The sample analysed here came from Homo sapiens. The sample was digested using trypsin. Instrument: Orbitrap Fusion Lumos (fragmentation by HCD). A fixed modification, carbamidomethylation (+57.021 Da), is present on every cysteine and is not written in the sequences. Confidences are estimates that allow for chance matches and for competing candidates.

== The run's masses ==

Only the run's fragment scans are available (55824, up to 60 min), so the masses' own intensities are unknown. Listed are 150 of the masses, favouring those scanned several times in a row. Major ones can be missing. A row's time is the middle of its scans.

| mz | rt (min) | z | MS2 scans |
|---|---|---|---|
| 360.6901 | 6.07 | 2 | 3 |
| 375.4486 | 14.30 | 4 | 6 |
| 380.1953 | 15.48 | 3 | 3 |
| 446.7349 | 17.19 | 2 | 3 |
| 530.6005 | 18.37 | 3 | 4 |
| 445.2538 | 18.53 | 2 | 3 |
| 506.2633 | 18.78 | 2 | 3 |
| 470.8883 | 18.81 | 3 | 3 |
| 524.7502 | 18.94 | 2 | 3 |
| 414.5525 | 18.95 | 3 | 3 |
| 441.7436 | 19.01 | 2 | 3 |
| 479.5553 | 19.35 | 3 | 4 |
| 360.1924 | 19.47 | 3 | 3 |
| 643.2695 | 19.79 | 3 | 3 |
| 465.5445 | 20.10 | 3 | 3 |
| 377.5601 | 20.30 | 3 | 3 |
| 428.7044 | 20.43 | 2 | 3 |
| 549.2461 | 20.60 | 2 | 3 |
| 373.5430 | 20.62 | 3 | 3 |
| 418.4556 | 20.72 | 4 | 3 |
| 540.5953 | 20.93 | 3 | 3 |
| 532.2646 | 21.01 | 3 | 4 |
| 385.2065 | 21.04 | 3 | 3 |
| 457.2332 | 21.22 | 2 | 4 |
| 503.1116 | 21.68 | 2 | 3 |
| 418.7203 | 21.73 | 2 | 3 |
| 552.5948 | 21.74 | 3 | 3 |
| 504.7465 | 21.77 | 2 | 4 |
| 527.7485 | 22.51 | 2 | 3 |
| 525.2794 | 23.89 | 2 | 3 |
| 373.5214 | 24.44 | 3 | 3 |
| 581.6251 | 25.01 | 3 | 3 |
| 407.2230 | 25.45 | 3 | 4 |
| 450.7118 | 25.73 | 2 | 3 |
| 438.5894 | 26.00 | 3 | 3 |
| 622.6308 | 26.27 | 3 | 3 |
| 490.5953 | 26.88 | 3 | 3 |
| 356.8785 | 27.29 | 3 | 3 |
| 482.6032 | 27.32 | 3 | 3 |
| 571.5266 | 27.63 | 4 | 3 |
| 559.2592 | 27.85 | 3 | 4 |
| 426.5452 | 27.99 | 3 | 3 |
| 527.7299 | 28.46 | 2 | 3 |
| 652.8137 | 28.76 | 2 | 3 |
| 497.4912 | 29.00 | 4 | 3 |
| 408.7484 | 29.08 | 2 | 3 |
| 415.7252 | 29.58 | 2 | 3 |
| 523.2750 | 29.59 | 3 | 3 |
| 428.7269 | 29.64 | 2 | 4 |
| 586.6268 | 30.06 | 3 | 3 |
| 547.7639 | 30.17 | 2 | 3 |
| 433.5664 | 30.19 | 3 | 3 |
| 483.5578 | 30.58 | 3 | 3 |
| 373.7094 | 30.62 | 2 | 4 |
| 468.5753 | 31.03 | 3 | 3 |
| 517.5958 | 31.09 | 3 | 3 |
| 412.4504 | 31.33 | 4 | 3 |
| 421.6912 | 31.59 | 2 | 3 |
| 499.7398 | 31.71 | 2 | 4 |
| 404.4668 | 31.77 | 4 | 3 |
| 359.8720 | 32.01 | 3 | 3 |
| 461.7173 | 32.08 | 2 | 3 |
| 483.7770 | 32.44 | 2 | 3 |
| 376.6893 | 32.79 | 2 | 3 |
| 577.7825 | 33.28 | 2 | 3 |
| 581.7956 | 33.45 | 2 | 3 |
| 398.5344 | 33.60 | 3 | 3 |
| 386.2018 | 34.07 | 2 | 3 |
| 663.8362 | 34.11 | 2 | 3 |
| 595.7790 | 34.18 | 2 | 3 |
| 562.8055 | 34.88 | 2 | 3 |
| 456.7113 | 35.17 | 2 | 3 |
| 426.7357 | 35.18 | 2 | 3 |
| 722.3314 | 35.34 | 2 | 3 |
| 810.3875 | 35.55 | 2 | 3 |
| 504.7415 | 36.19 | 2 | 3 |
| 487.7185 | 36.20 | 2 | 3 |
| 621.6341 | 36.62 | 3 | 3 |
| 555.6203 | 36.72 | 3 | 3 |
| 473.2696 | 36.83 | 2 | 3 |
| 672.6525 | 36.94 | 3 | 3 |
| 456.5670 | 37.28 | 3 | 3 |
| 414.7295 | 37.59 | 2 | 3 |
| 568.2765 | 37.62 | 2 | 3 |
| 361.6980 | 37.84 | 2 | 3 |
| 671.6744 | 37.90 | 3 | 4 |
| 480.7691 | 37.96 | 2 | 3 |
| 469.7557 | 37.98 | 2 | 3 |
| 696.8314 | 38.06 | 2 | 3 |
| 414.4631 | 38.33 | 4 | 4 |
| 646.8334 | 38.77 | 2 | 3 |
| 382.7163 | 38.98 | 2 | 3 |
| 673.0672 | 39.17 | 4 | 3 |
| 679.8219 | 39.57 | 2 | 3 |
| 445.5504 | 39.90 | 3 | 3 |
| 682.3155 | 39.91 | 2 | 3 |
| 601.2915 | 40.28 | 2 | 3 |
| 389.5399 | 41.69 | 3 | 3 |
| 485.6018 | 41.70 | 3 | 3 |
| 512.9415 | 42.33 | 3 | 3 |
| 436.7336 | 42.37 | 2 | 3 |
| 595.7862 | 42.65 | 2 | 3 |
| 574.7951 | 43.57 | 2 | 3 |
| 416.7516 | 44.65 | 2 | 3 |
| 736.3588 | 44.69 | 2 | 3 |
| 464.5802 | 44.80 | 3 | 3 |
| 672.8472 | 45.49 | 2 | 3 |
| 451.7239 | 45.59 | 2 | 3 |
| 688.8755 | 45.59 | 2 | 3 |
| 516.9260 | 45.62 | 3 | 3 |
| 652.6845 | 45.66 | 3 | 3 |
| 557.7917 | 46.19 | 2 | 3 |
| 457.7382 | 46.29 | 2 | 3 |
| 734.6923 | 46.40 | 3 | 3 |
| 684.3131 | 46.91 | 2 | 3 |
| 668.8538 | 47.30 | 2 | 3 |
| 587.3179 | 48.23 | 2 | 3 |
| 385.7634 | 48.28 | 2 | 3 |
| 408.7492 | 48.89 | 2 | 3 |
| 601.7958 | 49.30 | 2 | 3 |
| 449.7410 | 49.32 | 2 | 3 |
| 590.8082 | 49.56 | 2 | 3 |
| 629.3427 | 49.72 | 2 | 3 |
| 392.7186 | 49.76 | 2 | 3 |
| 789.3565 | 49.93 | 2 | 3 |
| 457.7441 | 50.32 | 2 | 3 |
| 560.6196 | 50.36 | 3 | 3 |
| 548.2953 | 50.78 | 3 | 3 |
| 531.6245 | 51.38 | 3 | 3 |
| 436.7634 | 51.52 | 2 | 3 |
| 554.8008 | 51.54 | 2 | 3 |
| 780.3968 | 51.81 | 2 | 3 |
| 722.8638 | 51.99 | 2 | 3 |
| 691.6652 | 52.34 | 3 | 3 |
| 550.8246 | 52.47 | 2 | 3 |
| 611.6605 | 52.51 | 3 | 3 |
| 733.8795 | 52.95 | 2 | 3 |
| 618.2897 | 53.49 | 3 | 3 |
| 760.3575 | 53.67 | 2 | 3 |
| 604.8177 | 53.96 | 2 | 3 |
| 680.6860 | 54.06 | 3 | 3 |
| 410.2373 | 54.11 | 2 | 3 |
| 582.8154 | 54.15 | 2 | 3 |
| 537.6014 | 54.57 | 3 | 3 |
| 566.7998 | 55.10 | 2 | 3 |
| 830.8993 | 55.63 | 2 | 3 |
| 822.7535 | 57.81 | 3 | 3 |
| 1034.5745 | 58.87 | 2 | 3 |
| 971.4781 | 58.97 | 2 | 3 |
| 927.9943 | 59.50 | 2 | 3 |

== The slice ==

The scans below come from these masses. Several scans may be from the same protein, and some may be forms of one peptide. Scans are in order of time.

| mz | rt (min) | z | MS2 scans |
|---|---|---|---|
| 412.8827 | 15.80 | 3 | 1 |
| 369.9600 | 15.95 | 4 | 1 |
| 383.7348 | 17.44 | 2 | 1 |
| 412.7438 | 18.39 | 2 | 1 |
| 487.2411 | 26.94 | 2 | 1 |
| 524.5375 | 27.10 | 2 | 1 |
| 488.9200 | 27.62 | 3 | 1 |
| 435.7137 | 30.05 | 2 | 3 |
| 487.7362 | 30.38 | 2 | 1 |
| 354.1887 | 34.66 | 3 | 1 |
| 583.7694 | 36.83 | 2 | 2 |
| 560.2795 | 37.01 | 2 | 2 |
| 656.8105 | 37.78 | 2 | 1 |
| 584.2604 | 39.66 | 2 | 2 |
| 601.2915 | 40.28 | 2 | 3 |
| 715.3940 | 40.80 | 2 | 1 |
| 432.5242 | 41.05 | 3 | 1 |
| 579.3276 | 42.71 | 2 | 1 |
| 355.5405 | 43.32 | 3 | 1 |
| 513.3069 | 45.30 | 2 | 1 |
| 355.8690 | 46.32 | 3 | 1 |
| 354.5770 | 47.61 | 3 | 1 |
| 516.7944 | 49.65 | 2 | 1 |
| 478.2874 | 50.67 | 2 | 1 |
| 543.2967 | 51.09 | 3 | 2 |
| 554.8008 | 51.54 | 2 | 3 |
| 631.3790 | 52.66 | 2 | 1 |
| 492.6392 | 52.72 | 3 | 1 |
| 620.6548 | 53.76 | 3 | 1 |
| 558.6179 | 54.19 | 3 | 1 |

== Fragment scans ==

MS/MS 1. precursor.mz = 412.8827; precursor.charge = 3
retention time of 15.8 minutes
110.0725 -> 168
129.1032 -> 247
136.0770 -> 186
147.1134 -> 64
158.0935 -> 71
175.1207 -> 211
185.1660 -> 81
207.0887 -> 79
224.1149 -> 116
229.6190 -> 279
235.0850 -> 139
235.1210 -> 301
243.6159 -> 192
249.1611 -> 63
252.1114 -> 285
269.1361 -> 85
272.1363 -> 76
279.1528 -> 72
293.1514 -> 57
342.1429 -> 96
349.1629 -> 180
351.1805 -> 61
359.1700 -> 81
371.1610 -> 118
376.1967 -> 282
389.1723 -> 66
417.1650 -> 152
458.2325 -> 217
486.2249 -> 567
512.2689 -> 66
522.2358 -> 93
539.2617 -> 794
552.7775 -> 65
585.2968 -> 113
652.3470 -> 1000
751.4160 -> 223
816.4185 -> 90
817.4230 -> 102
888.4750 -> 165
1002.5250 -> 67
Identified fragments: 110.0725 (imm H), 136.0770 (imm Y), 158.0935 (y1-17), 175.1207 (y1), 224.1149 (int. HN-28), 235.1210 (b2), 243.6159 (b4^2), 252.1114 (int. HN), 272.1363 (y2-17), 293.1514 (b5^2), 349.1629 (b3), 351.1805 (int. NHV), 359.1700 (y3-17), 376.1967 (y3), 389.1723 (int. HNH), 458.2325 (a4), 486.2249 (b4), 522.2358 (y4-17), 539.2617 (y4), 585.2968 (b5), 652.3470 (y5), 751.4160 (y6), 888.4750 (y7), 1002.5250 (y8)
Interpretation: PHNHVLYSNR
Est. probability: 99%

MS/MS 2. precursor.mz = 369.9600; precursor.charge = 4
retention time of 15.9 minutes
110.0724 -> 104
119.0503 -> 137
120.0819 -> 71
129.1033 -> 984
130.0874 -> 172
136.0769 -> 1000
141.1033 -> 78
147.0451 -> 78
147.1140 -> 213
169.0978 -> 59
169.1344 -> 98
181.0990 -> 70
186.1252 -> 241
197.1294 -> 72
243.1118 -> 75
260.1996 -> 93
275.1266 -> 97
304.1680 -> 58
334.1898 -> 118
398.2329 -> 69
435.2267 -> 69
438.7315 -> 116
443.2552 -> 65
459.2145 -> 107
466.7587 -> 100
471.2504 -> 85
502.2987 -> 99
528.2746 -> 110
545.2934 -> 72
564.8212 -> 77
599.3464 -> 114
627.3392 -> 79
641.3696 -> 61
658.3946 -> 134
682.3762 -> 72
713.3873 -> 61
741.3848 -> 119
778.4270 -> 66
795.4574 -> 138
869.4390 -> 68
Identified fragments: 110.0724 (imm H), 129.1033 (y1-18), 130.0874 (y1-17), 136.0769 (imm Y), 147.1140 (y1), 169.1344 (int. PV-28), 186.1252 (int. GK), 197.1294 (int. PV), 243.1118 (int. NQ), 260.1996 (y2), 275.1266 (int. HH), 334.1898 (int. PVH), 398.2329 (y7^2), 438.7315 (b8^2), 466.7587 (y8^2), 471.2504 (int. PVHH), 502.2987 (y4), 528.2746 (int. PVHHG), 545.2934 (b10^2), 564.8212 (y10^2), 627.3392 (int. PVHHGV), 641.3696 (y6-17), 658.3946 (y6), 682.3762 (b6), 778.4270 (y7-17), 795.4574 (y7)
Interpretation: YGKPVHHGVNQLK
Est. probability: 99%

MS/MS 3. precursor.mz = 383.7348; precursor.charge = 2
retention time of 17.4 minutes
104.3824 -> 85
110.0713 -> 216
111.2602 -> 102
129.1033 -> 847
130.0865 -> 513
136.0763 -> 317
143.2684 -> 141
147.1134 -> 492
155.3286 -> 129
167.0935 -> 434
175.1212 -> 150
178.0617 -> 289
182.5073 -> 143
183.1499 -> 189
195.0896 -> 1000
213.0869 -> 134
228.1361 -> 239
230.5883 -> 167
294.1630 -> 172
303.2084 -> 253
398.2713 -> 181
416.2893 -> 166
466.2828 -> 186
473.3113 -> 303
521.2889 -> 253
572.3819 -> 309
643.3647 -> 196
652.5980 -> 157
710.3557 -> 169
Identified fragments: 110.0713 (imm H), 129.1033 (y1-18), 130.0865 (y1-17), 147.1134 (y1), 167.0935 (a2), 195.0896 (b2), 228.1361 (int. GLG), 294.1630 (b3), 303.2084 (y3), 416.2893 (y4), 473.3113 (y5), 521.2889 (b6), 572.3819 (y6)
Interpretation: GHVGLGVK
Est. probability: 99%

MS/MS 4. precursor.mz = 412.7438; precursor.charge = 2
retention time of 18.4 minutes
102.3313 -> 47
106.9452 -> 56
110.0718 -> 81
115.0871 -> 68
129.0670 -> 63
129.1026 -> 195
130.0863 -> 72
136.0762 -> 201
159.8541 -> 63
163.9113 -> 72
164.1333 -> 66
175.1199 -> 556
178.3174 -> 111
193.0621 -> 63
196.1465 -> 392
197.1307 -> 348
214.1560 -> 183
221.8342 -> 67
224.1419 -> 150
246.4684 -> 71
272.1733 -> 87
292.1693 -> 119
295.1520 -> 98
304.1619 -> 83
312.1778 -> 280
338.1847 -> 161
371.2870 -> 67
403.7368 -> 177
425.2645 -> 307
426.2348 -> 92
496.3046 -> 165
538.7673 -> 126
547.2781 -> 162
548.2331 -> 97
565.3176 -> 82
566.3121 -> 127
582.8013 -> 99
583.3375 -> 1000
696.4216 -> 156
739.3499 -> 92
Identified fragments: 110.0718 (imm H), 175.1199 (y1), 214.1560 (a2), 224.1419 (b2-18), 292.1693 (y5^2), 295.1520 (y2-17), 312.1778 (y2), 403.7368 (prec-18^2), 425.2645 (y3), 496.3046 (y4), 565.3176 (y5-18), 566.3121 (y5-17), 583.3375 (y5), 696.4216 (y6)
Interpretation: QLSALHR
Est. probability: 99%

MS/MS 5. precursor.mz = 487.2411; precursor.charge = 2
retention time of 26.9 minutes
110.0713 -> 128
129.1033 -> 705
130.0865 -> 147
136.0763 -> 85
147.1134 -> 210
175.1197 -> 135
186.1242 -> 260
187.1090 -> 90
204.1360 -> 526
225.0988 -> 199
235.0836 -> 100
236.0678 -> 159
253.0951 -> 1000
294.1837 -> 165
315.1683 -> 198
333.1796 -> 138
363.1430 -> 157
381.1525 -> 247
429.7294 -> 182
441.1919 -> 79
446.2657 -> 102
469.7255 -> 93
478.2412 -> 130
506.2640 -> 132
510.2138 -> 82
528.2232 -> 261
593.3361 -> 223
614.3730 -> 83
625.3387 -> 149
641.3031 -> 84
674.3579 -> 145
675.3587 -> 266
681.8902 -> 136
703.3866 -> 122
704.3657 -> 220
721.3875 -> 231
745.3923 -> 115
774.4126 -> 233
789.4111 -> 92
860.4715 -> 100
Identified fragments: 110.0713 (imm H), 129.1033 (y1-18), 130.0865 (y1-17), 147.1134 (y1), 186.1242 (y2-18), 187.1090 (y2-17), 204.1360 (y2), 225.0988 (a2), 235.0836 (b2-18), 253.0951 (b2), 315.1683 (y3-18), 333.1796 (y3), 363.1430 (b3-18), 381.1525 (b3), 429.7294 (y7^2), 446.2657 (y4), 478.2412 (prec-18^2), 510.2138 (b4-18), 528.2232 (b4), 593.3361 (y5), 641.3031 (b5), 703.3866 (y6-18), 704.3657 (y6-17), 721.3875 (y6)
Interpretation: DHQFLEGK
Est. probability: 90%

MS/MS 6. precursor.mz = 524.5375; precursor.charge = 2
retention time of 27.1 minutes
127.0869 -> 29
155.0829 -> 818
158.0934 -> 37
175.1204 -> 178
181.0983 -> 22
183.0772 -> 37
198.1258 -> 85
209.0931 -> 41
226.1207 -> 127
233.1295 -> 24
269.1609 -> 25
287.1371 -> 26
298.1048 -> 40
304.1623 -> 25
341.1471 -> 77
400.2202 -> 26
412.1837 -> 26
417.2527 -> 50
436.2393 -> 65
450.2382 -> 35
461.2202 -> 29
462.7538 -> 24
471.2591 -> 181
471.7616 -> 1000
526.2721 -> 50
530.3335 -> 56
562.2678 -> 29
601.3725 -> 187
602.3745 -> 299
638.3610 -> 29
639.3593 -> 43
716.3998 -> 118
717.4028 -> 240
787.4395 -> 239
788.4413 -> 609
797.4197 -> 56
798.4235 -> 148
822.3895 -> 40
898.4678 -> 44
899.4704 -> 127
Identified fragments: no assignments
Interpretation: no confident match

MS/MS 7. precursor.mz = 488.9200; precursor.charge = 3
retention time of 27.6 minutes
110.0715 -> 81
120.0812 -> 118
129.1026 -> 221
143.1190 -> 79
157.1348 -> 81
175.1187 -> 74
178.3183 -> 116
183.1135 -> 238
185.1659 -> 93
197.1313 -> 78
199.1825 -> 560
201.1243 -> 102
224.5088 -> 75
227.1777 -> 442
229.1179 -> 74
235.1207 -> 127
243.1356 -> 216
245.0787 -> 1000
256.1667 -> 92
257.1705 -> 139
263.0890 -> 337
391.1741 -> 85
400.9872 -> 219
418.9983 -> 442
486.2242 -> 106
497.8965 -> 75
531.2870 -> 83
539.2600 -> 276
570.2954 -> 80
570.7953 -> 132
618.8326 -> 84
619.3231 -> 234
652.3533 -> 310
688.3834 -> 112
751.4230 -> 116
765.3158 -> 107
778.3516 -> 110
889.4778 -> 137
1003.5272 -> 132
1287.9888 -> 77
Relative to scan 1, the neutral mass is about 228.11 Da heavier. The peaks in common include scan 1's y1, y4, y5 and y6.
Identified fragments: 110.0715 (imm H), 175.1187 (y1), 201.1243 (a2), 229.1179 (b2), 539.2600 (y4), 570.2954 (y9^2), 618.8326 (y10^2), 652.3533 (y5), 751.4230 (y6)
Interpretation: LDPHNHVLYSNR
Est. probability: 99%

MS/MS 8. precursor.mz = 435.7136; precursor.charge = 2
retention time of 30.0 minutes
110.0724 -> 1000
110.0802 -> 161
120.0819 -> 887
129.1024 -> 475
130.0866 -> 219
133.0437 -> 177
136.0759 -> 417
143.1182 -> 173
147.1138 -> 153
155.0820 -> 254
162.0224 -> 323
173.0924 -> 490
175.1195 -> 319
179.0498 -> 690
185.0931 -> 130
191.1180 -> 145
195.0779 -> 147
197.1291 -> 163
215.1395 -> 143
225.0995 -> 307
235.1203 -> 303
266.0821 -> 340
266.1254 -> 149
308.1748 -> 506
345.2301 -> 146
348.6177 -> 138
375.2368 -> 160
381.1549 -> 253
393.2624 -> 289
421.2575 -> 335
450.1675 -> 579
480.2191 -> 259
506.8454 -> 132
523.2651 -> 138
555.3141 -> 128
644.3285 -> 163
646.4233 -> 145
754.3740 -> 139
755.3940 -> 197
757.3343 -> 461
Identified fragments: no assignments
Interpretation: no peptide assigned

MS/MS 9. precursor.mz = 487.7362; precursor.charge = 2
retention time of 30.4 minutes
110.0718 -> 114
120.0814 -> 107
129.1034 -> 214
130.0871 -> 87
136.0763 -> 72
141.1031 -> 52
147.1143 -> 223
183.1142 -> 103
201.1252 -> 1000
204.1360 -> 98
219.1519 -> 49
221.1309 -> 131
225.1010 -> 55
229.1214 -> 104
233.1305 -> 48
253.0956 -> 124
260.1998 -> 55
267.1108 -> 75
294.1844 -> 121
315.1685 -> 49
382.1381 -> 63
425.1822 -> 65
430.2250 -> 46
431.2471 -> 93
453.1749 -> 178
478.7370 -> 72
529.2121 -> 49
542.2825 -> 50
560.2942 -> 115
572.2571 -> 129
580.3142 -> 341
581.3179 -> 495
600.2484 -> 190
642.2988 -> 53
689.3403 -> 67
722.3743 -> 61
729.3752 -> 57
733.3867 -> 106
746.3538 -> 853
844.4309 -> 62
Against scan 5, this peptide measures about 0.99 Da heavier. Recurring here: that scan's b2, y1 and y2. Shifted by that mass, divided by the ion's charge: that scan's b3 to 382.1381, b4 to 529.2121, b5 to 642.2988, y6 to 722.3743, y7^2 to 430.2250.
Identified fragments: 110.0718 (imm H), 120.0814 (imm F), 129.1034 (y1-18), 130.0871 (y1-17), 147.1143 (y1), 204.1360 (y2), 225.1010 (a2), 253.0956 (b2), 315.1685 (y3-18), 382.1381 (b3), 430.2250 (y7^2), 478.7370 (prec-18^2), 529.2121 (b4), 642.2988 (b5), 722.3743 (y6)
Interpretation: DHQ[Deamidated]FLEGK
Est. probability: 98%

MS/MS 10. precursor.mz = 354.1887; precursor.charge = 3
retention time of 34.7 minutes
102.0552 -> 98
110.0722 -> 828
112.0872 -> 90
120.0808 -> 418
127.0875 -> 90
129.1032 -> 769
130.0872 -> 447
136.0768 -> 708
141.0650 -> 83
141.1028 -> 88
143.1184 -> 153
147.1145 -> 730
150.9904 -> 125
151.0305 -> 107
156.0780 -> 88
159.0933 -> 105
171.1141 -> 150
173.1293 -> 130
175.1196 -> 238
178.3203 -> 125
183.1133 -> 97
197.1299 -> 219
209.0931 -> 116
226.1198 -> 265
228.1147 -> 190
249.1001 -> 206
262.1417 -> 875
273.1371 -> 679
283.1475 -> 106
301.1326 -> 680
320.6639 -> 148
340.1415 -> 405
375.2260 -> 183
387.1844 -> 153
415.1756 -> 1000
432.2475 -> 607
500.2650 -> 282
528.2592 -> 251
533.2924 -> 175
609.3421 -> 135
Identified fragments: 110.0722 (imm H), 129.1032 (y1-18), 130.0872 (y1-17), 136.0768 (imm Y), 143.1184 (int. GL-28), 147.1145 (y1), 171.1141 (int. GL), 262.1417 (y2), 273.1371 (a2), 301.1326 (b2), 340.1415 (b3-18), 375.2260 (y3), 415.1756 (b4), 432.2475 (y4), 500.2650 (a5), 528.2592 (b5), 533.2924 (y5)
Interpretation: HYGGLTGLN[Deamidated]K
Est. probability: 99%

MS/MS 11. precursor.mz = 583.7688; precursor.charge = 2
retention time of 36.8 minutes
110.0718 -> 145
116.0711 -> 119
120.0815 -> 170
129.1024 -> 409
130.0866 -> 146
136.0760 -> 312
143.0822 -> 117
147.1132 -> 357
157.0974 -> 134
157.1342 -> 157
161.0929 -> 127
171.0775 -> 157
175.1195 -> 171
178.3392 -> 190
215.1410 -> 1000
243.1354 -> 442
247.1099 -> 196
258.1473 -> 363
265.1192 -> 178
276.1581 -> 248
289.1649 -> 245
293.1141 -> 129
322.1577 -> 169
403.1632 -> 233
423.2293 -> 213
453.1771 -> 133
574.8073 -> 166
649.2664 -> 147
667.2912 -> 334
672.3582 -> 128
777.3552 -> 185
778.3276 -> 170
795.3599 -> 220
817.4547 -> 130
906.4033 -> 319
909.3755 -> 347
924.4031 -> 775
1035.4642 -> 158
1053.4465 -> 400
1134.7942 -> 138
Identified fragments: 120.0815 (imm F), 129.1024 (y1-18), 130.0866 (y1-17), 147.1132 (y1), 215.1410 (a2), 243.1354 (b2), 258.1473 (y2-18), 276.1581 (y2), 423.2293 (y3), 667.2912 (y5), 777.3552 (y6-18), 778.3276 (y6-17), 795.3599 (y6), 906.4033 (y7-18), 924.4031 (y7), 1053.4465 (y8)
Interpretation: LEEQDEFEK
Est. probability: 99%

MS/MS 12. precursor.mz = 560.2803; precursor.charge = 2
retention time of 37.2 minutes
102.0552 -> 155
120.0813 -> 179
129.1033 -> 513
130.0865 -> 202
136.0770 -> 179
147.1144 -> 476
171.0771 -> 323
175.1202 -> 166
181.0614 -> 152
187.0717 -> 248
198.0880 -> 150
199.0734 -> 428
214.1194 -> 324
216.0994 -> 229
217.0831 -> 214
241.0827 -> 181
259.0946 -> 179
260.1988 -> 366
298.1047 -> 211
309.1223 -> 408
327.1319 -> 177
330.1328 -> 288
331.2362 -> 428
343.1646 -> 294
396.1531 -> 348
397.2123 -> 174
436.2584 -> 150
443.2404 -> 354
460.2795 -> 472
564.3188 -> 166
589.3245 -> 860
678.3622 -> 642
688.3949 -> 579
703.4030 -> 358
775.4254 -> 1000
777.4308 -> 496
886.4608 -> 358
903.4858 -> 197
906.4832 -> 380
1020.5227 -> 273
Identified fragments: 102.0552 (a1), 129.1033 (y1-18), 130.0865 (y1-17), 147.1144 (y1), 198.0880 (int. SQ-18), 199.0734 (b2-18), 216.0994 (int. SQ), 217.0831 (b2), 241.0827 (int. EE-18), 259.0946 (int. EE), 260.1988 (y2), 327.1319 (b3-18), 330.1328 (int. EEA), 331.2362 (y3), 443.2404 (y8-18^2), 460.2795 (y4), 589.3245 (y5), 688.3949 (y6), 775.4254 (y7), 886.4608 (y8-17), 903.4858 (y8)
Interpretation: ESQSVEEALK
Est. probability: 90%

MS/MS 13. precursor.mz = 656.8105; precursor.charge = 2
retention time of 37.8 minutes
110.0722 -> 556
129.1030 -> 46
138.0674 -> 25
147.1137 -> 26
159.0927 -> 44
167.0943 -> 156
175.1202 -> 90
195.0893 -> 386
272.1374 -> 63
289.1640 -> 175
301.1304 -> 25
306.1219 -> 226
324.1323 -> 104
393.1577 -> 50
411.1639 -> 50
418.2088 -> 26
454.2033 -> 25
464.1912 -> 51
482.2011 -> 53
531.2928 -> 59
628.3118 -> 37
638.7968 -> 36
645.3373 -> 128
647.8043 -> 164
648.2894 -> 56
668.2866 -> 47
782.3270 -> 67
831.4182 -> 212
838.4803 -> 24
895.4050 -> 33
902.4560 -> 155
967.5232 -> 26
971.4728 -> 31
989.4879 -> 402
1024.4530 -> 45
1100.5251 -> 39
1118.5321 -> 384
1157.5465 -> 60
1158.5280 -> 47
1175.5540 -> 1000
Identified fragments: 110.0722 (imm H), 159.0927 (imm W), 167.0943 (a2), 175.1202 (y1), 195.0893 (b2), 272.1374 (y2-17), 289.1640 (y2), 301.1304 (int. WN), 306.1219 (b3-18), 324.1323 (b3), 393.1577 (b4-18), 411.1639 (b4), 418.2088 (y3), 464.1912 (b5-18), 482.2011 (b5), 531.2928 (y4), 628.3118 (y5-17), 645.3373 (y5), 647.8043 (prec-18^2), 668.2866 (b6), 782.3270 (b7), 831.4182 (y6), 895.4050 (b8), 902.4560 (y7), 971.4728 (y8-18), 989.4879 (y8), 1024.4530 (b9), 1100.5251 (y9-18), 1118.5321 (y9), 1157.5465 (y10-18), 1158.5280 (y10-17), 1175.5540 (y10)
Interpretation: HGESAWNLENR
Est. probability: 99%

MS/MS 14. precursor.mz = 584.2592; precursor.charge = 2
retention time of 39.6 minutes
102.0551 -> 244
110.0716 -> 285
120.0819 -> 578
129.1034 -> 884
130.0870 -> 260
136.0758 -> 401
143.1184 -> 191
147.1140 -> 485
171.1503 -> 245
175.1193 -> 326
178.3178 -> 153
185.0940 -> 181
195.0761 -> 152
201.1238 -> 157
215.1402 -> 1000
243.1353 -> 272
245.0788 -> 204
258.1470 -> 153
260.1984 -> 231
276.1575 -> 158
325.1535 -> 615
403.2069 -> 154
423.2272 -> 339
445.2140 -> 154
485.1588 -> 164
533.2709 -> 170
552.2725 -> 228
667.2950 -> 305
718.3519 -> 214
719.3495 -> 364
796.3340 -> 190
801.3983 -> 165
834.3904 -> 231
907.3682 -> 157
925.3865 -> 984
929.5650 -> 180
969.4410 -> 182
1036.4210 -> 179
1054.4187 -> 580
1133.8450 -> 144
Relative to scan 11, this peptide measures about 0.98 Da heavier. The peaks in common include scan 11's b2, y1, y2, y3 and y5. Shifted by that mass: that scan's y6 to 796.3340, y7 to 925.3865, y8 to 1054.4187.
Identified fragments: 102.0551 (imm E), 120.0819 (imm F), 129.1034 (y1-18), 130.0870 (y1-17), 147.1140 (y1), 215.1402 (a2), 243.1353 (b2), 245.0788 (int. Q[Deamidated]D), 258.1470 (y2-18), 276.1575 (y2), 423.2272 (y3), 552.2725 (y4), 667.2950 (y5), 796.3340 (y6), 907.3682 (y7-18), 925.3865 (y7), 1036.4210 (y8-18), 1054.4187 (y8)
Interpretation: LEEQ[Deamidated]DEFEK
Est. probability: 99%

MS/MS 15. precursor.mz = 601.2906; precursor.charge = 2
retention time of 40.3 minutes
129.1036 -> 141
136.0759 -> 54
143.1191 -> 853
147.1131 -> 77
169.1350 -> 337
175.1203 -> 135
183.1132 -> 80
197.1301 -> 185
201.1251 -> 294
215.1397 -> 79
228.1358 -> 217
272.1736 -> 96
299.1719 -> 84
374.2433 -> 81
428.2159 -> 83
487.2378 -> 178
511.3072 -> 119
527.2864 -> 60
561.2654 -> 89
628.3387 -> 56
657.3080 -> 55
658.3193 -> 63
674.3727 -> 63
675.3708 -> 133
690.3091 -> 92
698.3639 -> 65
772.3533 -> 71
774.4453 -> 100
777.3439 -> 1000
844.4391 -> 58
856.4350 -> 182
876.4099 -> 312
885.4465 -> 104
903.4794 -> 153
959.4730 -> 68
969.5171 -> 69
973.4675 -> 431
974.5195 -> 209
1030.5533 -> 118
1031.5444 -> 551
Identified fragments: 175.1203 (y1), 201.1251 (a2), 487.2378 (y8^2), 561.2654 (y4), 690.3091 (y5), 777.3439 (y6), 876.4099 (y7), 973.4675 (y8)
Interpretation: DLPVSEQQ[Deamidated]ER
Est. probability: 50%
Other candidates: DLPVSEQ[Deamidated]QER (prob. 45%)
Same sequence; the site is what is uncertain.

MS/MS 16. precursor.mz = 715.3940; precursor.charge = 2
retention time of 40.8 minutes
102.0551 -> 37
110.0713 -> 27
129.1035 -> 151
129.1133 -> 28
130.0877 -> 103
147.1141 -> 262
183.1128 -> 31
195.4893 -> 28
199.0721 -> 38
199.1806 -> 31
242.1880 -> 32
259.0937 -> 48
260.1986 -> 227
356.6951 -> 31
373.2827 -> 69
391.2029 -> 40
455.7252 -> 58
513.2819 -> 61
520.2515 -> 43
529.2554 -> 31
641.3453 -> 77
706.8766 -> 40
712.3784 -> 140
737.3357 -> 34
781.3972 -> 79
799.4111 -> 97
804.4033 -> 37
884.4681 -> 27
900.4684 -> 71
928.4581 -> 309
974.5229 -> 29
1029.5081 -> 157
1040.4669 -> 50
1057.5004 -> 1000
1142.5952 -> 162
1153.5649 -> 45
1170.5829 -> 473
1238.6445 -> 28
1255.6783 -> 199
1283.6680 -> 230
Identified fragments: 102.0551 (imm E), 129.1035 (y1-18), 129.1133 (a1), 130.0877 (y1-17), 147.1141 (y1), 242.1880 (y2-18), 259.0937 (int. EE), 260.1986 (y2), 356.6951 (b6^2), 373.2827 (y3), 391.2029 (b7-18^2), 455.7252 (b8-18^2), 513.2819 (b4), 520.2515 (b9-18^2), 529.2554 (b9^2), 641.3453 (b5), 706.8766 (prec-17^2), 712.3784 (b6), 781.3972 (b7-18), 799.4111 (b7), 900.4684 (y8-17), 928.4581 (b8), 1029.5081 (y9-17), 1040.4669 (b9-17), 1057.5004 (b9), 1142.5952 (a10), 1153.5649 (b10-17), 1170.5829 (b10), 1255.6783 (a11), 1283.6680 (b11)
Interpretation: RLNEQASEEILK
Est. probability: 99%

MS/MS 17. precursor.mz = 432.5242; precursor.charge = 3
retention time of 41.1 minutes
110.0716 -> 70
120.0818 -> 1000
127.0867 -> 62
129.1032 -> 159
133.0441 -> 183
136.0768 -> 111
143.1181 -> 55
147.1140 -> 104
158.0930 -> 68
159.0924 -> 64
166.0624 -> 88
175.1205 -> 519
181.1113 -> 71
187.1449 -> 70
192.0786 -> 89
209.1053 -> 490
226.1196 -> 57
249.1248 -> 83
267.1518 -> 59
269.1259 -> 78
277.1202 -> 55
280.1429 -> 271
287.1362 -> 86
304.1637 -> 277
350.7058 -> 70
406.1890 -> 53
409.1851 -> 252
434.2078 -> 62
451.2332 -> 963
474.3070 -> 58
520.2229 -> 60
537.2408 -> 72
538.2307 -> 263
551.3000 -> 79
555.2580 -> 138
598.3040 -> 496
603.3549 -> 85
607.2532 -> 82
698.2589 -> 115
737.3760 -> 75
Identified fragments: 110.0716 (imm H), 120.0818 (imm F), 133.0441 (imm C(cam)), 158.0930 (y1-17), 175.1205 (y1), 181.1113 (a2), 209.1053 (b2), 226.1196 (y3^2), 249.1248 (int. FE-28), 277.1202 (int. FE), 280.1429 (b3), 287.1362 (y2-17), 304.1637 (y2), 409.1851 (b4), 434.2078 (y3-17), 451.2332 (y3), 520.2229 (b5-18), 538.2307 (b5), 598.3040 (y4), 698.2589 (b6)
Interpretation: AHAEECFFER
Est. probability: 99%

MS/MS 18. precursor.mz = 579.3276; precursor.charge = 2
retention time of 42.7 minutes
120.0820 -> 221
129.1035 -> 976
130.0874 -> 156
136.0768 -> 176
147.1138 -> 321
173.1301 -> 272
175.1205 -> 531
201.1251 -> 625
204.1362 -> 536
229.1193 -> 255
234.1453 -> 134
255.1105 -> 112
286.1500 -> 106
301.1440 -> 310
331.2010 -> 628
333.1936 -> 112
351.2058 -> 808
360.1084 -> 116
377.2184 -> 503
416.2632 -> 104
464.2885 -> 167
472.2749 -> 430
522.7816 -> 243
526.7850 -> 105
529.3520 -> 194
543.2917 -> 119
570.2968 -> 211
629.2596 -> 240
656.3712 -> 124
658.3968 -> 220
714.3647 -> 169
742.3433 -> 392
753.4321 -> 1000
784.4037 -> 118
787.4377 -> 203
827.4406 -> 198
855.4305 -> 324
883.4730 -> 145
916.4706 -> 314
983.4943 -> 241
Identified fragments: 129.1035 (y1-18), 130.0874 (y1-17), 147.1138 (y1), 234.1453 (y2), 301.1440 (b5^2), 331.2010 (y3), 522.7816 (y9^2), 714.3647 (b6), 784.4037 (y7-17), 827.4406 (b7), 916.4706 (y8)
Interpretation: LKDEDLLPSK
Est. probability: 99%

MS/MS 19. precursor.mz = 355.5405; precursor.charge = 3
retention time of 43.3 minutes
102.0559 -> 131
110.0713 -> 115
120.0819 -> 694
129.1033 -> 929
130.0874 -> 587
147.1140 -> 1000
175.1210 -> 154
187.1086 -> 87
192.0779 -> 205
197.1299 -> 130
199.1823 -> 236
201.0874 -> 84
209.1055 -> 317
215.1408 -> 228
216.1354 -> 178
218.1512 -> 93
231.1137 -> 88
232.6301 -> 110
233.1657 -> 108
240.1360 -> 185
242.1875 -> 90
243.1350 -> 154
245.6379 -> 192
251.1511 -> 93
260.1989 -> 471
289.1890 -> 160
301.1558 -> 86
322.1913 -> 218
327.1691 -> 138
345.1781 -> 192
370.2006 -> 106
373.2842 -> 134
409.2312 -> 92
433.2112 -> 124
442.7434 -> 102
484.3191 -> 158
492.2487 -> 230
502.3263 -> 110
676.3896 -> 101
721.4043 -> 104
Identified fragments: 102.0559 (imm E), 120.0819 (imm F), 129.1033 (y1-18), 130.0874 (y1-17), 147.1140 (y1), 201.0874 (int. AQ[Deamidated]), 215.1408 (int. Q[Deamidated]I-28), 216.1354 (b2), 242.1875 (y2-18), 243.1350 (int. Q[Deamidated]I), 260.1989 (y2), 327.1691 (b3-18), 345.1781 (b3), 373.2842 (y3), 484.3191 (y4-18), 492.2487 (b4), 502.3263 (y4)
Interpretation: SKEFAQ[Deamidated]IIK
Est. probability: 99%

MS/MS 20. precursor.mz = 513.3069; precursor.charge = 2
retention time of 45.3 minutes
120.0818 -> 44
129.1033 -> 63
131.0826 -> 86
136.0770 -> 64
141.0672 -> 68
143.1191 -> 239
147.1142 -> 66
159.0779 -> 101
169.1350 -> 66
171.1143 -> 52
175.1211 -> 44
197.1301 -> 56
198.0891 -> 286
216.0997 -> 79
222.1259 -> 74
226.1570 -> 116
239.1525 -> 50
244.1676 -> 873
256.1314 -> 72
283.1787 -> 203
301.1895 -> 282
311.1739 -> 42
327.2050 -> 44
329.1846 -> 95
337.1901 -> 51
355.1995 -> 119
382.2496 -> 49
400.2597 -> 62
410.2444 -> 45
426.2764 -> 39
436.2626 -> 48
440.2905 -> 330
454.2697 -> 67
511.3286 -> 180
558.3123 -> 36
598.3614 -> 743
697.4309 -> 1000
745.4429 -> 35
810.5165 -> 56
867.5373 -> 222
Identified fragments: 129.1033 (y1-18), 131.0826 (a2), 141.0672 (b2-18), 143.1191 (int. GI-28), 147.1142 (y1), 159.0779 (b2), 169.1350 (int. PV-28), 171.1143 (int. GI), 197.1301 (int. PV), 198.0891 (b3-18), 216.0997 (b3), 226.1570 (y2-18), 244.1676 (y2), 256.1314 (int. SAP), 301.1895 (a4), 311.1739 (b4-18), 329.1846 (b4), 355.1995 (int. VSAP), 410.2444 (b5-18), 440.2905 (y4), 511.3286 (y5), 598.3614 (y6), 697.4309 (y7), 810.5165 (y8), 867.5373 (y9)
Interpretation: GTGIVSAPVPK
Est. probability: 99%

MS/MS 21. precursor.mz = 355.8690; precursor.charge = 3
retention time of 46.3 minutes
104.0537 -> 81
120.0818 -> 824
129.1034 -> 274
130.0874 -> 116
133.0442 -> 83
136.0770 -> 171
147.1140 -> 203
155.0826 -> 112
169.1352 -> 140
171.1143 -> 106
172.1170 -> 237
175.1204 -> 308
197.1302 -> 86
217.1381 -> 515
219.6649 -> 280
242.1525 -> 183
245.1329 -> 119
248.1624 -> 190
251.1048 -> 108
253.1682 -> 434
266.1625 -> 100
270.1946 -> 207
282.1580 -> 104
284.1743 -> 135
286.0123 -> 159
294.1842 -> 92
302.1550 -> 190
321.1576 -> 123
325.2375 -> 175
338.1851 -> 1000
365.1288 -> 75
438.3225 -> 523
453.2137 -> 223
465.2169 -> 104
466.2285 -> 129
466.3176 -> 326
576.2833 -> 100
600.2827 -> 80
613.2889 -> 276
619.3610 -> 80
Identified fragments: 120.0818 (imm F), 136.0770 (imm Y), 169.1352 (int. PV-28), 175.1204 (y1), 197.1302 (int. PV), 253.1682 (b2-17), 270.1946 (b2), 321.1576 (y2-17), 338.1851 (y2), 438.3225 (a4), 453.2137 (y3), 466.3176 (b4), 600.2827 (y4)
Interpretation: IRPVFDYR
Est. probability: 99%

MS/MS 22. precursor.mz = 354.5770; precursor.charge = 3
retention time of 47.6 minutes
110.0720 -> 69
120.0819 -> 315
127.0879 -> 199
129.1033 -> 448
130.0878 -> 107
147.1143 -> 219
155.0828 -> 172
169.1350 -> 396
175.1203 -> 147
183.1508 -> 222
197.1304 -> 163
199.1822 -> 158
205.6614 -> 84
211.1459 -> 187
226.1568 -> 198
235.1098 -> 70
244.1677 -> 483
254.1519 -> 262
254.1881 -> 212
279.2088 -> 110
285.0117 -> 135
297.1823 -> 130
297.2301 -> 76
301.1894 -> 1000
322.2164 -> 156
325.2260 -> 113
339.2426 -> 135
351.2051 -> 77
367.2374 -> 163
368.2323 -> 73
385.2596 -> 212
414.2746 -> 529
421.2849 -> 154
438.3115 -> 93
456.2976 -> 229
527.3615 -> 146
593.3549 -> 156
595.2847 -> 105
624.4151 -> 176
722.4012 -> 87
Identified fragments: 127.0879 (int. GP-28), 129.1033 (y1-18), 130.0878 (y1-17), 147.1143 (y1), 155.0828 (int. GP), 169.1350 (int. PV-28), 197.1304 (int. PV), 211.1459 (b4-17^2), 226.1568 (y2-18), 244.1677 (y2), 301.1894 (y3), 322.2164 (b3-17), 325.2260 (int. KPV), 339.2426 (b3), 414.2746 (y4), 421.2849 (b4-17), 438.3115 (b4), 527.3615 (y5), 624.4151 (y6)
Interpretation: LKPVPLIGPK
Est. probability: 99%

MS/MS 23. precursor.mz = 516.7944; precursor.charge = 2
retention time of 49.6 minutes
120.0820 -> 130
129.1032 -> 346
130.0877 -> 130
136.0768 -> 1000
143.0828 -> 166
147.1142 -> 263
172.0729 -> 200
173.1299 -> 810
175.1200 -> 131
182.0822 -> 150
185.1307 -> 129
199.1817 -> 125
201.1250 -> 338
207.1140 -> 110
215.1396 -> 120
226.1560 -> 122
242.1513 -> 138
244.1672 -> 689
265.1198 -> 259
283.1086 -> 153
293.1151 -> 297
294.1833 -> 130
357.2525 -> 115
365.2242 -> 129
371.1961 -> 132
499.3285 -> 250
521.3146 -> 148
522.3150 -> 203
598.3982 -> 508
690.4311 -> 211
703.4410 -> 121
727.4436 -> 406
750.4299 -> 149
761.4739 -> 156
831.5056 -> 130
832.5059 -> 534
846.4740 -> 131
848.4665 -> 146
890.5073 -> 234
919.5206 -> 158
Identified fragments: 129.1032 (y1-18), 130.0877 (y1-17), 136.0768 (imm Y), 143.0828 (b2), 147.1142 (y1), 226.1560 (y2-18), 242.1513 (int. VAA), 244.1672 (y2), 357.2525 (y3), 371.1961 (int. Q[Deamidated]VAA), 499.3285 (y5), 598.3982 (y6), 727.4436 (y7), 890.5073 (y8)
Interpretation: AAYQ[Deamidated]VAALPK
Est. probability: 99%

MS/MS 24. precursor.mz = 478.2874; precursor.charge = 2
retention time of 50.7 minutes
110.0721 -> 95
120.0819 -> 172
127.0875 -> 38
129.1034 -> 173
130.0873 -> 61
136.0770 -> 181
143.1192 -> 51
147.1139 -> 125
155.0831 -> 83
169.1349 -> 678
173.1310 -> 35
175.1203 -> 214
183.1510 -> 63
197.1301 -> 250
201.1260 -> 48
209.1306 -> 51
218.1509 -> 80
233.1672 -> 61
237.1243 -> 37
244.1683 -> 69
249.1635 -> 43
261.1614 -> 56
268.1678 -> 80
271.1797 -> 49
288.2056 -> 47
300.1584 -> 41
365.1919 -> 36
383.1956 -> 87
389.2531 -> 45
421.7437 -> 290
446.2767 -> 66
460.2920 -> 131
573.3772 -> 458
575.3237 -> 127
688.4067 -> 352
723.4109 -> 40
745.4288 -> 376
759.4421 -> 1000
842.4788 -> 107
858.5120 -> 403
Identified fragments: 175.1203 (y1), 183.1510 (a2), 268.1678 (b3), 300.1584 (int. GLQ[Deamidated]), 421.7437 (y8^2), 446.2767 (y4), 575.3237 (y5), 688.4067 (y6), 745.4288 (y7), 842.4788 (y8)
Interpretation: LPGLQ[Deamidated]ATVR
Est. probability: 99%

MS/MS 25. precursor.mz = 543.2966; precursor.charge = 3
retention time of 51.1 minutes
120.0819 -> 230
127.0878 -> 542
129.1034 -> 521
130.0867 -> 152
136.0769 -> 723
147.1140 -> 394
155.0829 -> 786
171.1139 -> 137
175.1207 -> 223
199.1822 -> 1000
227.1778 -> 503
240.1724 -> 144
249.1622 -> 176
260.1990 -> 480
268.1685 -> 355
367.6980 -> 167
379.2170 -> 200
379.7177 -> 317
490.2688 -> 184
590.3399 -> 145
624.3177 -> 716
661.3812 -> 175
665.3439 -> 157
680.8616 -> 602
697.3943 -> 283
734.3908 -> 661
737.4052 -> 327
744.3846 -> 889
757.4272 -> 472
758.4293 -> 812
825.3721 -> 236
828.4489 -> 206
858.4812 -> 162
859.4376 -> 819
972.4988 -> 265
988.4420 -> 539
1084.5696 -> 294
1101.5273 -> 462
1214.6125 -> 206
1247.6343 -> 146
Identified fragments: 127.0878 (a2), 129.1034 (y1-18), 130.0867 (y1-17), 136.0769 (imm Y), 147.1140 (y1), 155.0829 (b2), 240.1724 (a3), 260.1990 (y2), 268.1685 (b3), 624.3177 (y10^2), 680.8616 (y11^2), 697.3943 (y6), 737.4052 (y12^2), 1084.5696 (y9), 1247.6343 (y10)
Interpretation: GPLLYCARPPQDLK
Est. probability: 99%

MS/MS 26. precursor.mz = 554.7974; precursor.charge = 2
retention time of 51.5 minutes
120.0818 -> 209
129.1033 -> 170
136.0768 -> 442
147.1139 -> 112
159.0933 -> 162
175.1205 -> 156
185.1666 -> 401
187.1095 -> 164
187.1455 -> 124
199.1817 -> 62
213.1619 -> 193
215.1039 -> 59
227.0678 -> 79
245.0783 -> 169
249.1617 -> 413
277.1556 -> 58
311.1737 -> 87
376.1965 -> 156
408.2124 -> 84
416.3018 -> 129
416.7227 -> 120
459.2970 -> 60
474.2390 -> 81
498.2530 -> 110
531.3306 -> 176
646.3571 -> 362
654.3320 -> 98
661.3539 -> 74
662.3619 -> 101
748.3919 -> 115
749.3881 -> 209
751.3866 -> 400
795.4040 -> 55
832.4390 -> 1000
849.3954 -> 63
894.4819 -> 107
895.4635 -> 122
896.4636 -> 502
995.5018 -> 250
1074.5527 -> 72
Identified fragments: 136.0768 (imm Y), 159.0933 (imm W), 175.1205 (y1), 249.1617 (a2), 277.1556 (b2), 408.2124 (y6-17^2), 416.3018 (y3), 416.7227 (y6^2), 498.2530 (y7^2), 531.3306 (y4), 646.3571 (y5), 832.4390 (y6), 995.5018 (y7)
Interpretation: LYWDDLKR
Est. probability: 99%

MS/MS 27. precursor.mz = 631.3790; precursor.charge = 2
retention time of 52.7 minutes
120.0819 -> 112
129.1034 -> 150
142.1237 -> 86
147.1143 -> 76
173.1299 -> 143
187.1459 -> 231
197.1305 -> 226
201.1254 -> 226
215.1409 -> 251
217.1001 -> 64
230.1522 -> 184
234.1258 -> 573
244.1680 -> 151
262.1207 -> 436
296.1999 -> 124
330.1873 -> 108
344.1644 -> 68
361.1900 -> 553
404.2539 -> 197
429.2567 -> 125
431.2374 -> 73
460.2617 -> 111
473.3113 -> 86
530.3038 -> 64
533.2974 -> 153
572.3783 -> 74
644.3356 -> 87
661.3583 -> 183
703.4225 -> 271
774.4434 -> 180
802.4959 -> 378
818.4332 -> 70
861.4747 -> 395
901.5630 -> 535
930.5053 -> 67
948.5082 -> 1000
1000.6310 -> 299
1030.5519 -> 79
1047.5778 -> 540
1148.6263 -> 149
Identified fragments: 120.0819 (imm F), 129.1034 (y1-18), 147.1143 (y1), 173.1299 (int. VT-28), 201.1254 (int. VT), 230.1522 (int. TK), 234.1258 (a2), 244.1680 (y2), 262.1207 (b2), 330.1873 (int. VVM), 344.1644 (b3-17), 361.1900 (b3), 429.2567 (int. VVVM), 431.2374 (int. VMVT), 460.2617 (b4), 473.3113 (y4), 572.3783 (y5), 703.4225 (y6), 802.4959 (y7), 901.5630 (y8), 1000.6310 (y9)
Interpretation: NFVVVMVTKPK
Est. probability: 99%
Probably mixed in: LTVSSLQESGLK, 2+, precursor 631.36. Ions: 215.1409 (b2), 404.2539 (y4), 533.2974 (y5), 661.3583 (y6), 774.4434 (y7), 861.4747 (y8), 948.5082 (y9), 1047.5778 (y10), 1148.6263 (y11)

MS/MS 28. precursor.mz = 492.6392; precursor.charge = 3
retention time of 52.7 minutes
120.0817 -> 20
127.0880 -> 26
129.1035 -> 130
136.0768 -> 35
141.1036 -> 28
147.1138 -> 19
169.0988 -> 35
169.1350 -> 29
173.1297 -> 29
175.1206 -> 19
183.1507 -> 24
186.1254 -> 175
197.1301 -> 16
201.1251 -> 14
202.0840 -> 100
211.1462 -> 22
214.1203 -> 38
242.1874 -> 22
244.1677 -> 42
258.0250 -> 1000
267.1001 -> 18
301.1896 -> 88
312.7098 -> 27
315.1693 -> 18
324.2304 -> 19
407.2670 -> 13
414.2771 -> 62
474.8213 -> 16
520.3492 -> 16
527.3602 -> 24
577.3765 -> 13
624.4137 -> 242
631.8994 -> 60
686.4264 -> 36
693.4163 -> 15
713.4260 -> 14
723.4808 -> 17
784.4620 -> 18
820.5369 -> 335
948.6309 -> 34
Compared with scan 22, the neutral mass is about 414.19 Da heavier. Shared peaks include that scan's y1, y2, y3, y4, y5 and y6.
Identified fragments: 129.1035 (y1-18), 147.1138 (y1), 169.1350 (int. PV-28), 183.1507 (int. PL-28), 186.1254 (a2), 197.1301 (int. PV), 202.0840 (int. SN), 211.1462 (int. PL), 214.1203 (b2), 242.1874 (int. LK), 244.1677 (y2), 301.1896 (y3), 312.7098 (y6^2), 315.1693 (int. SNL), 324.2304 (int. PLI), 407.2670 (int. PVPL), 414.2771 (y4), 474.8213 (y9^2), 527.3602 (y5), 577.3765 (int. PVPLIG), 624.4137 (y6), 631.8994 (y12^2), 723.4808 (y7), 820.5369 (y8), 948.6309 (y9)
Interpretation: NVSNLKPVPLIGPK
Est. probability: 99%

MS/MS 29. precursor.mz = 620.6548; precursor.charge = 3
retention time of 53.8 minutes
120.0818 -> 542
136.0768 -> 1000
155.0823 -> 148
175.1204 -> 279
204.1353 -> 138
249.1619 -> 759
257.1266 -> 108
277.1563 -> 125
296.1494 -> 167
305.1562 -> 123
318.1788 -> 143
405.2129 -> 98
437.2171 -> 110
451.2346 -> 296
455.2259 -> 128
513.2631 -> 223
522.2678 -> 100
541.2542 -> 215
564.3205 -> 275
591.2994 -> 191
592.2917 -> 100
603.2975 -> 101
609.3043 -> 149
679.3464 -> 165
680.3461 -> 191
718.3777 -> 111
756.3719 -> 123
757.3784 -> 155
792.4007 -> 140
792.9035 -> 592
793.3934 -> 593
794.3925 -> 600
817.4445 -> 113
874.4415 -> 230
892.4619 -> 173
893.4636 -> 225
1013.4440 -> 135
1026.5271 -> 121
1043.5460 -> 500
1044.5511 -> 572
Identified fragments: 120.0818 (imm F), 136.0768 (imm Y), 204.1353 (y2), 249.1619 (a2), 257.1266 (int. GAQ), 277.1563 (b2), 318.1788 (y3), 405.2129 (b4), 513.2631 (y10-18^2), 522.2678 (y10^2), 591.2994 (b11-18^2), 680.3461 (b6), 718.3777 (y7), 792.4007 (y15^2), 817.4445 (y8), 1026.5271 (y10-17), 1043.5460 (y10), 1044.5511 (y10+i)
Interpretation: LYGAQFHPEVGLTENGK
Est. probability: 99%

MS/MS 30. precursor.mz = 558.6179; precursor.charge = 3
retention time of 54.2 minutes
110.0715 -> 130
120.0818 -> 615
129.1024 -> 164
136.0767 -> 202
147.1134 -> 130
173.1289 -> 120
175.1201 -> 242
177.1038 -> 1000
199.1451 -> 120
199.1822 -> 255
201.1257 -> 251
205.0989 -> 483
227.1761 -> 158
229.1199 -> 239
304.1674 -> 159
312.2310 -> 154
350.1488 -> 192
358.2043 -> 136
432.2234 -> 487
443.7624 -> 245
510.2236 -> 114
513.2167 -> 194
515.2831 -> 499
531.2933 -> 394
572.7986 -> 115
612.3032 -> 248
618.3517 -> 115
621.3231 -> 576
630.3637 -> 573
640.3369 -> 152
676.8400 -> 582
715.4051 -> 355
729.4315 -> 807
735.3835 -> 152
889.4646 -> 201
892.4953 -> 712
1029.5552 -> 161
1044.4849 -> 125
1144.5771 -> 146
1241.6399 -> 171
Identified fragments: 110.0715 (imm H), 120.0818 (imm F), 136.0767 (imm Y), 175.1201 (y1), 177.1038 (a2), 199.1451 (int. VV), 201.1257 (int. VE-28), 205.0989 (b2), 229.1199 (int. VE), 304.1674 (b3), 350.1488 (int. PDH), 432.2234 (y4), 513.2167 (int. PDHY), 515.2831 (y9^2), 531.2933 (y5), 572.7986 (y10^2), 621.3231 (y11^2), 630.3637 (y6), 676.8400 (b13-18^2), 729.4315 (y7), 735.3835 (y13^2), 892.4953 (y8), 1029.5552 (y9), 1044.4849 (b9), 1144.5771 (y10), 1241.6399 (y11)
Interpretation: GFVEPDHYVVVGAQ[Deamidated]R
Est. probability: 85%

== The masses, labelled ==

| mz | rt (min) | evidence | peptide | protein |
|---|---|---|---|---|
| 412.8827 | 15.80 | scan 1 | PHNHVLYSNR | STIP1 |
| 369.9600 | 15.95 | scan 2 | YGKPVHHGVNQLK | RPL15 |
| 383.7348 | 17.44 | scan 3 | GHVGLGVK | RPS2 |
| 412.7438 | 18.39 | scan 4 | QLSALHR | RPL15 |
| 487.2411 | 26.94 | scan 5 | DHQFLEGK | NUDCD1 |
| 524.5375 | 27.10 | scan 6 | unassigned | - |
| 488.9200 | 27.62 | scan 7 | LDPHNHVLYSNR | STIP1 |
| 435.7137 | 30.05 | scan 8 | unassigned | - |
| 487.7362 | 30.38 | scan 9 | DHQ[Deamidated]FLEGK | NUDCD1 |
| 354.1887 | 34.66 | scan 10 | HYGGLTGLN[Deamidated]K | PGAM1 (or a close relative) |
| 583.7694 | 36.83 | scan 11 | LEEQDEFEK | SACM1L |
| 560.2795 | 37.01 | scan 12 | ESQSVEEALK | GMPS |
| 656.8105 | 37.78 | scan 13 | HGESAWNLENR | PGAM1 |
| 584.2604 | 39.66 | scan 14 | LEEQ[Deamidated]DEFEK | SACM1L |
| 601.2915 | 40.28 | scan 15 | DLPVSEQQ[Deamidated]ER (site uncertain) | PSMD13 |
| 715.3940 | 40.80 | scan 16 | RLNEQASEEILK | SET |
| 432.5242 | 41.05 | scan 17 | AHAEECFFER | TMED2 |
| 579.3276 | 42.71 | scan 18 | LKDEDLLPSK | LCMT1 |
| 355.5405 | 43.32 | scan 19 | SKEFAQ[Deamidated]IIK | FH |
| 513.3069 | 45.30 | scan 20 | GTGIVSAPVPK | RPS2 |
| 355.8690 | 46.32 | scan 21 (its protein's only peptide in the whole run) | IRPVFDYR | CMTR1 (rests on one peptide) |
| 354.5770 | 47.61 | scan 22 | LKPVPLIGPK | SCCPDH |
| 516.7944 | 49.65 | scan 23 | AAYQ[Deamidated]VAALPK | RIDA |
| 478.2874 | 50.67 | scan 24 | LPGLQ[Deamidated]ATVR | NUP205 |
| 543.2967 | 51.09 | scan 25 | GPLLYCARPPQDLK | LRRC47 |
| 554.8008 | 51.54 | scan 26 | LYWDDLKR | TFRC |
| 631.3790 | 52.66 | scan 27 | NFVVVMVTKPK | RAD23B |
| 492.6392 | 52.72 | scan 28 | NVSNLKPVPLIGPK | SCCPDH |
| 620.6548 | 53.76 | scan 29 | LYGAQFHPEVGLTENGK | GMPS |
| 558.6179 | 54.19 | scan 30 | GFVEPDHYVVVGAQ[Deamidated]R | TFRC |

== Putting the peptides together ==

- Scans 1 and 7: 2 peptides of Stress-induced-phosphoprotein 1 (STIP1, P31948). These scans cover residues 33-44 of its 543 residues.
- Scans 2 and 4: 2 peptides of Large ribosomal subunit protein eL15 (RPL15, P61313). These scans cover residues 32-38 and 81-93 of its 204 residues.
- Scans 3 and 20: 2 peptides of Small ribosomal subunit protein uS5 (RPS2, P15880). These scans cover residues 135-142 and 201-211 of its 293 residues.
- Scans 10 and 13: 2 peptides of Phosphoglycerate mutase 1 (PGAM1, P18669). These scans cover residues 11-21 and 91-100 of its 254 residues. 1 of the peptides could also come from a close relative.
- Scans 12 and 29: 2 peptides of GMP synthase [glutamine-hydrolyzing] (GMPS, P49915). These scans cover residues 184-200 and 279-288 of its 693 residues.
- Scans 22 and 28: 2 peptides of Saccharopine dehydrogenase-like oxidoreductase (SCCPDH, Q8NBX0). These scans cover residues 215-228 of its 429 residues.
- Scans 26 and 30: 2 peptides of Transferrin receptor protein 1 (TFRC, P02786). These scans cover residues 122-129 and 395-409 of its 760 residues.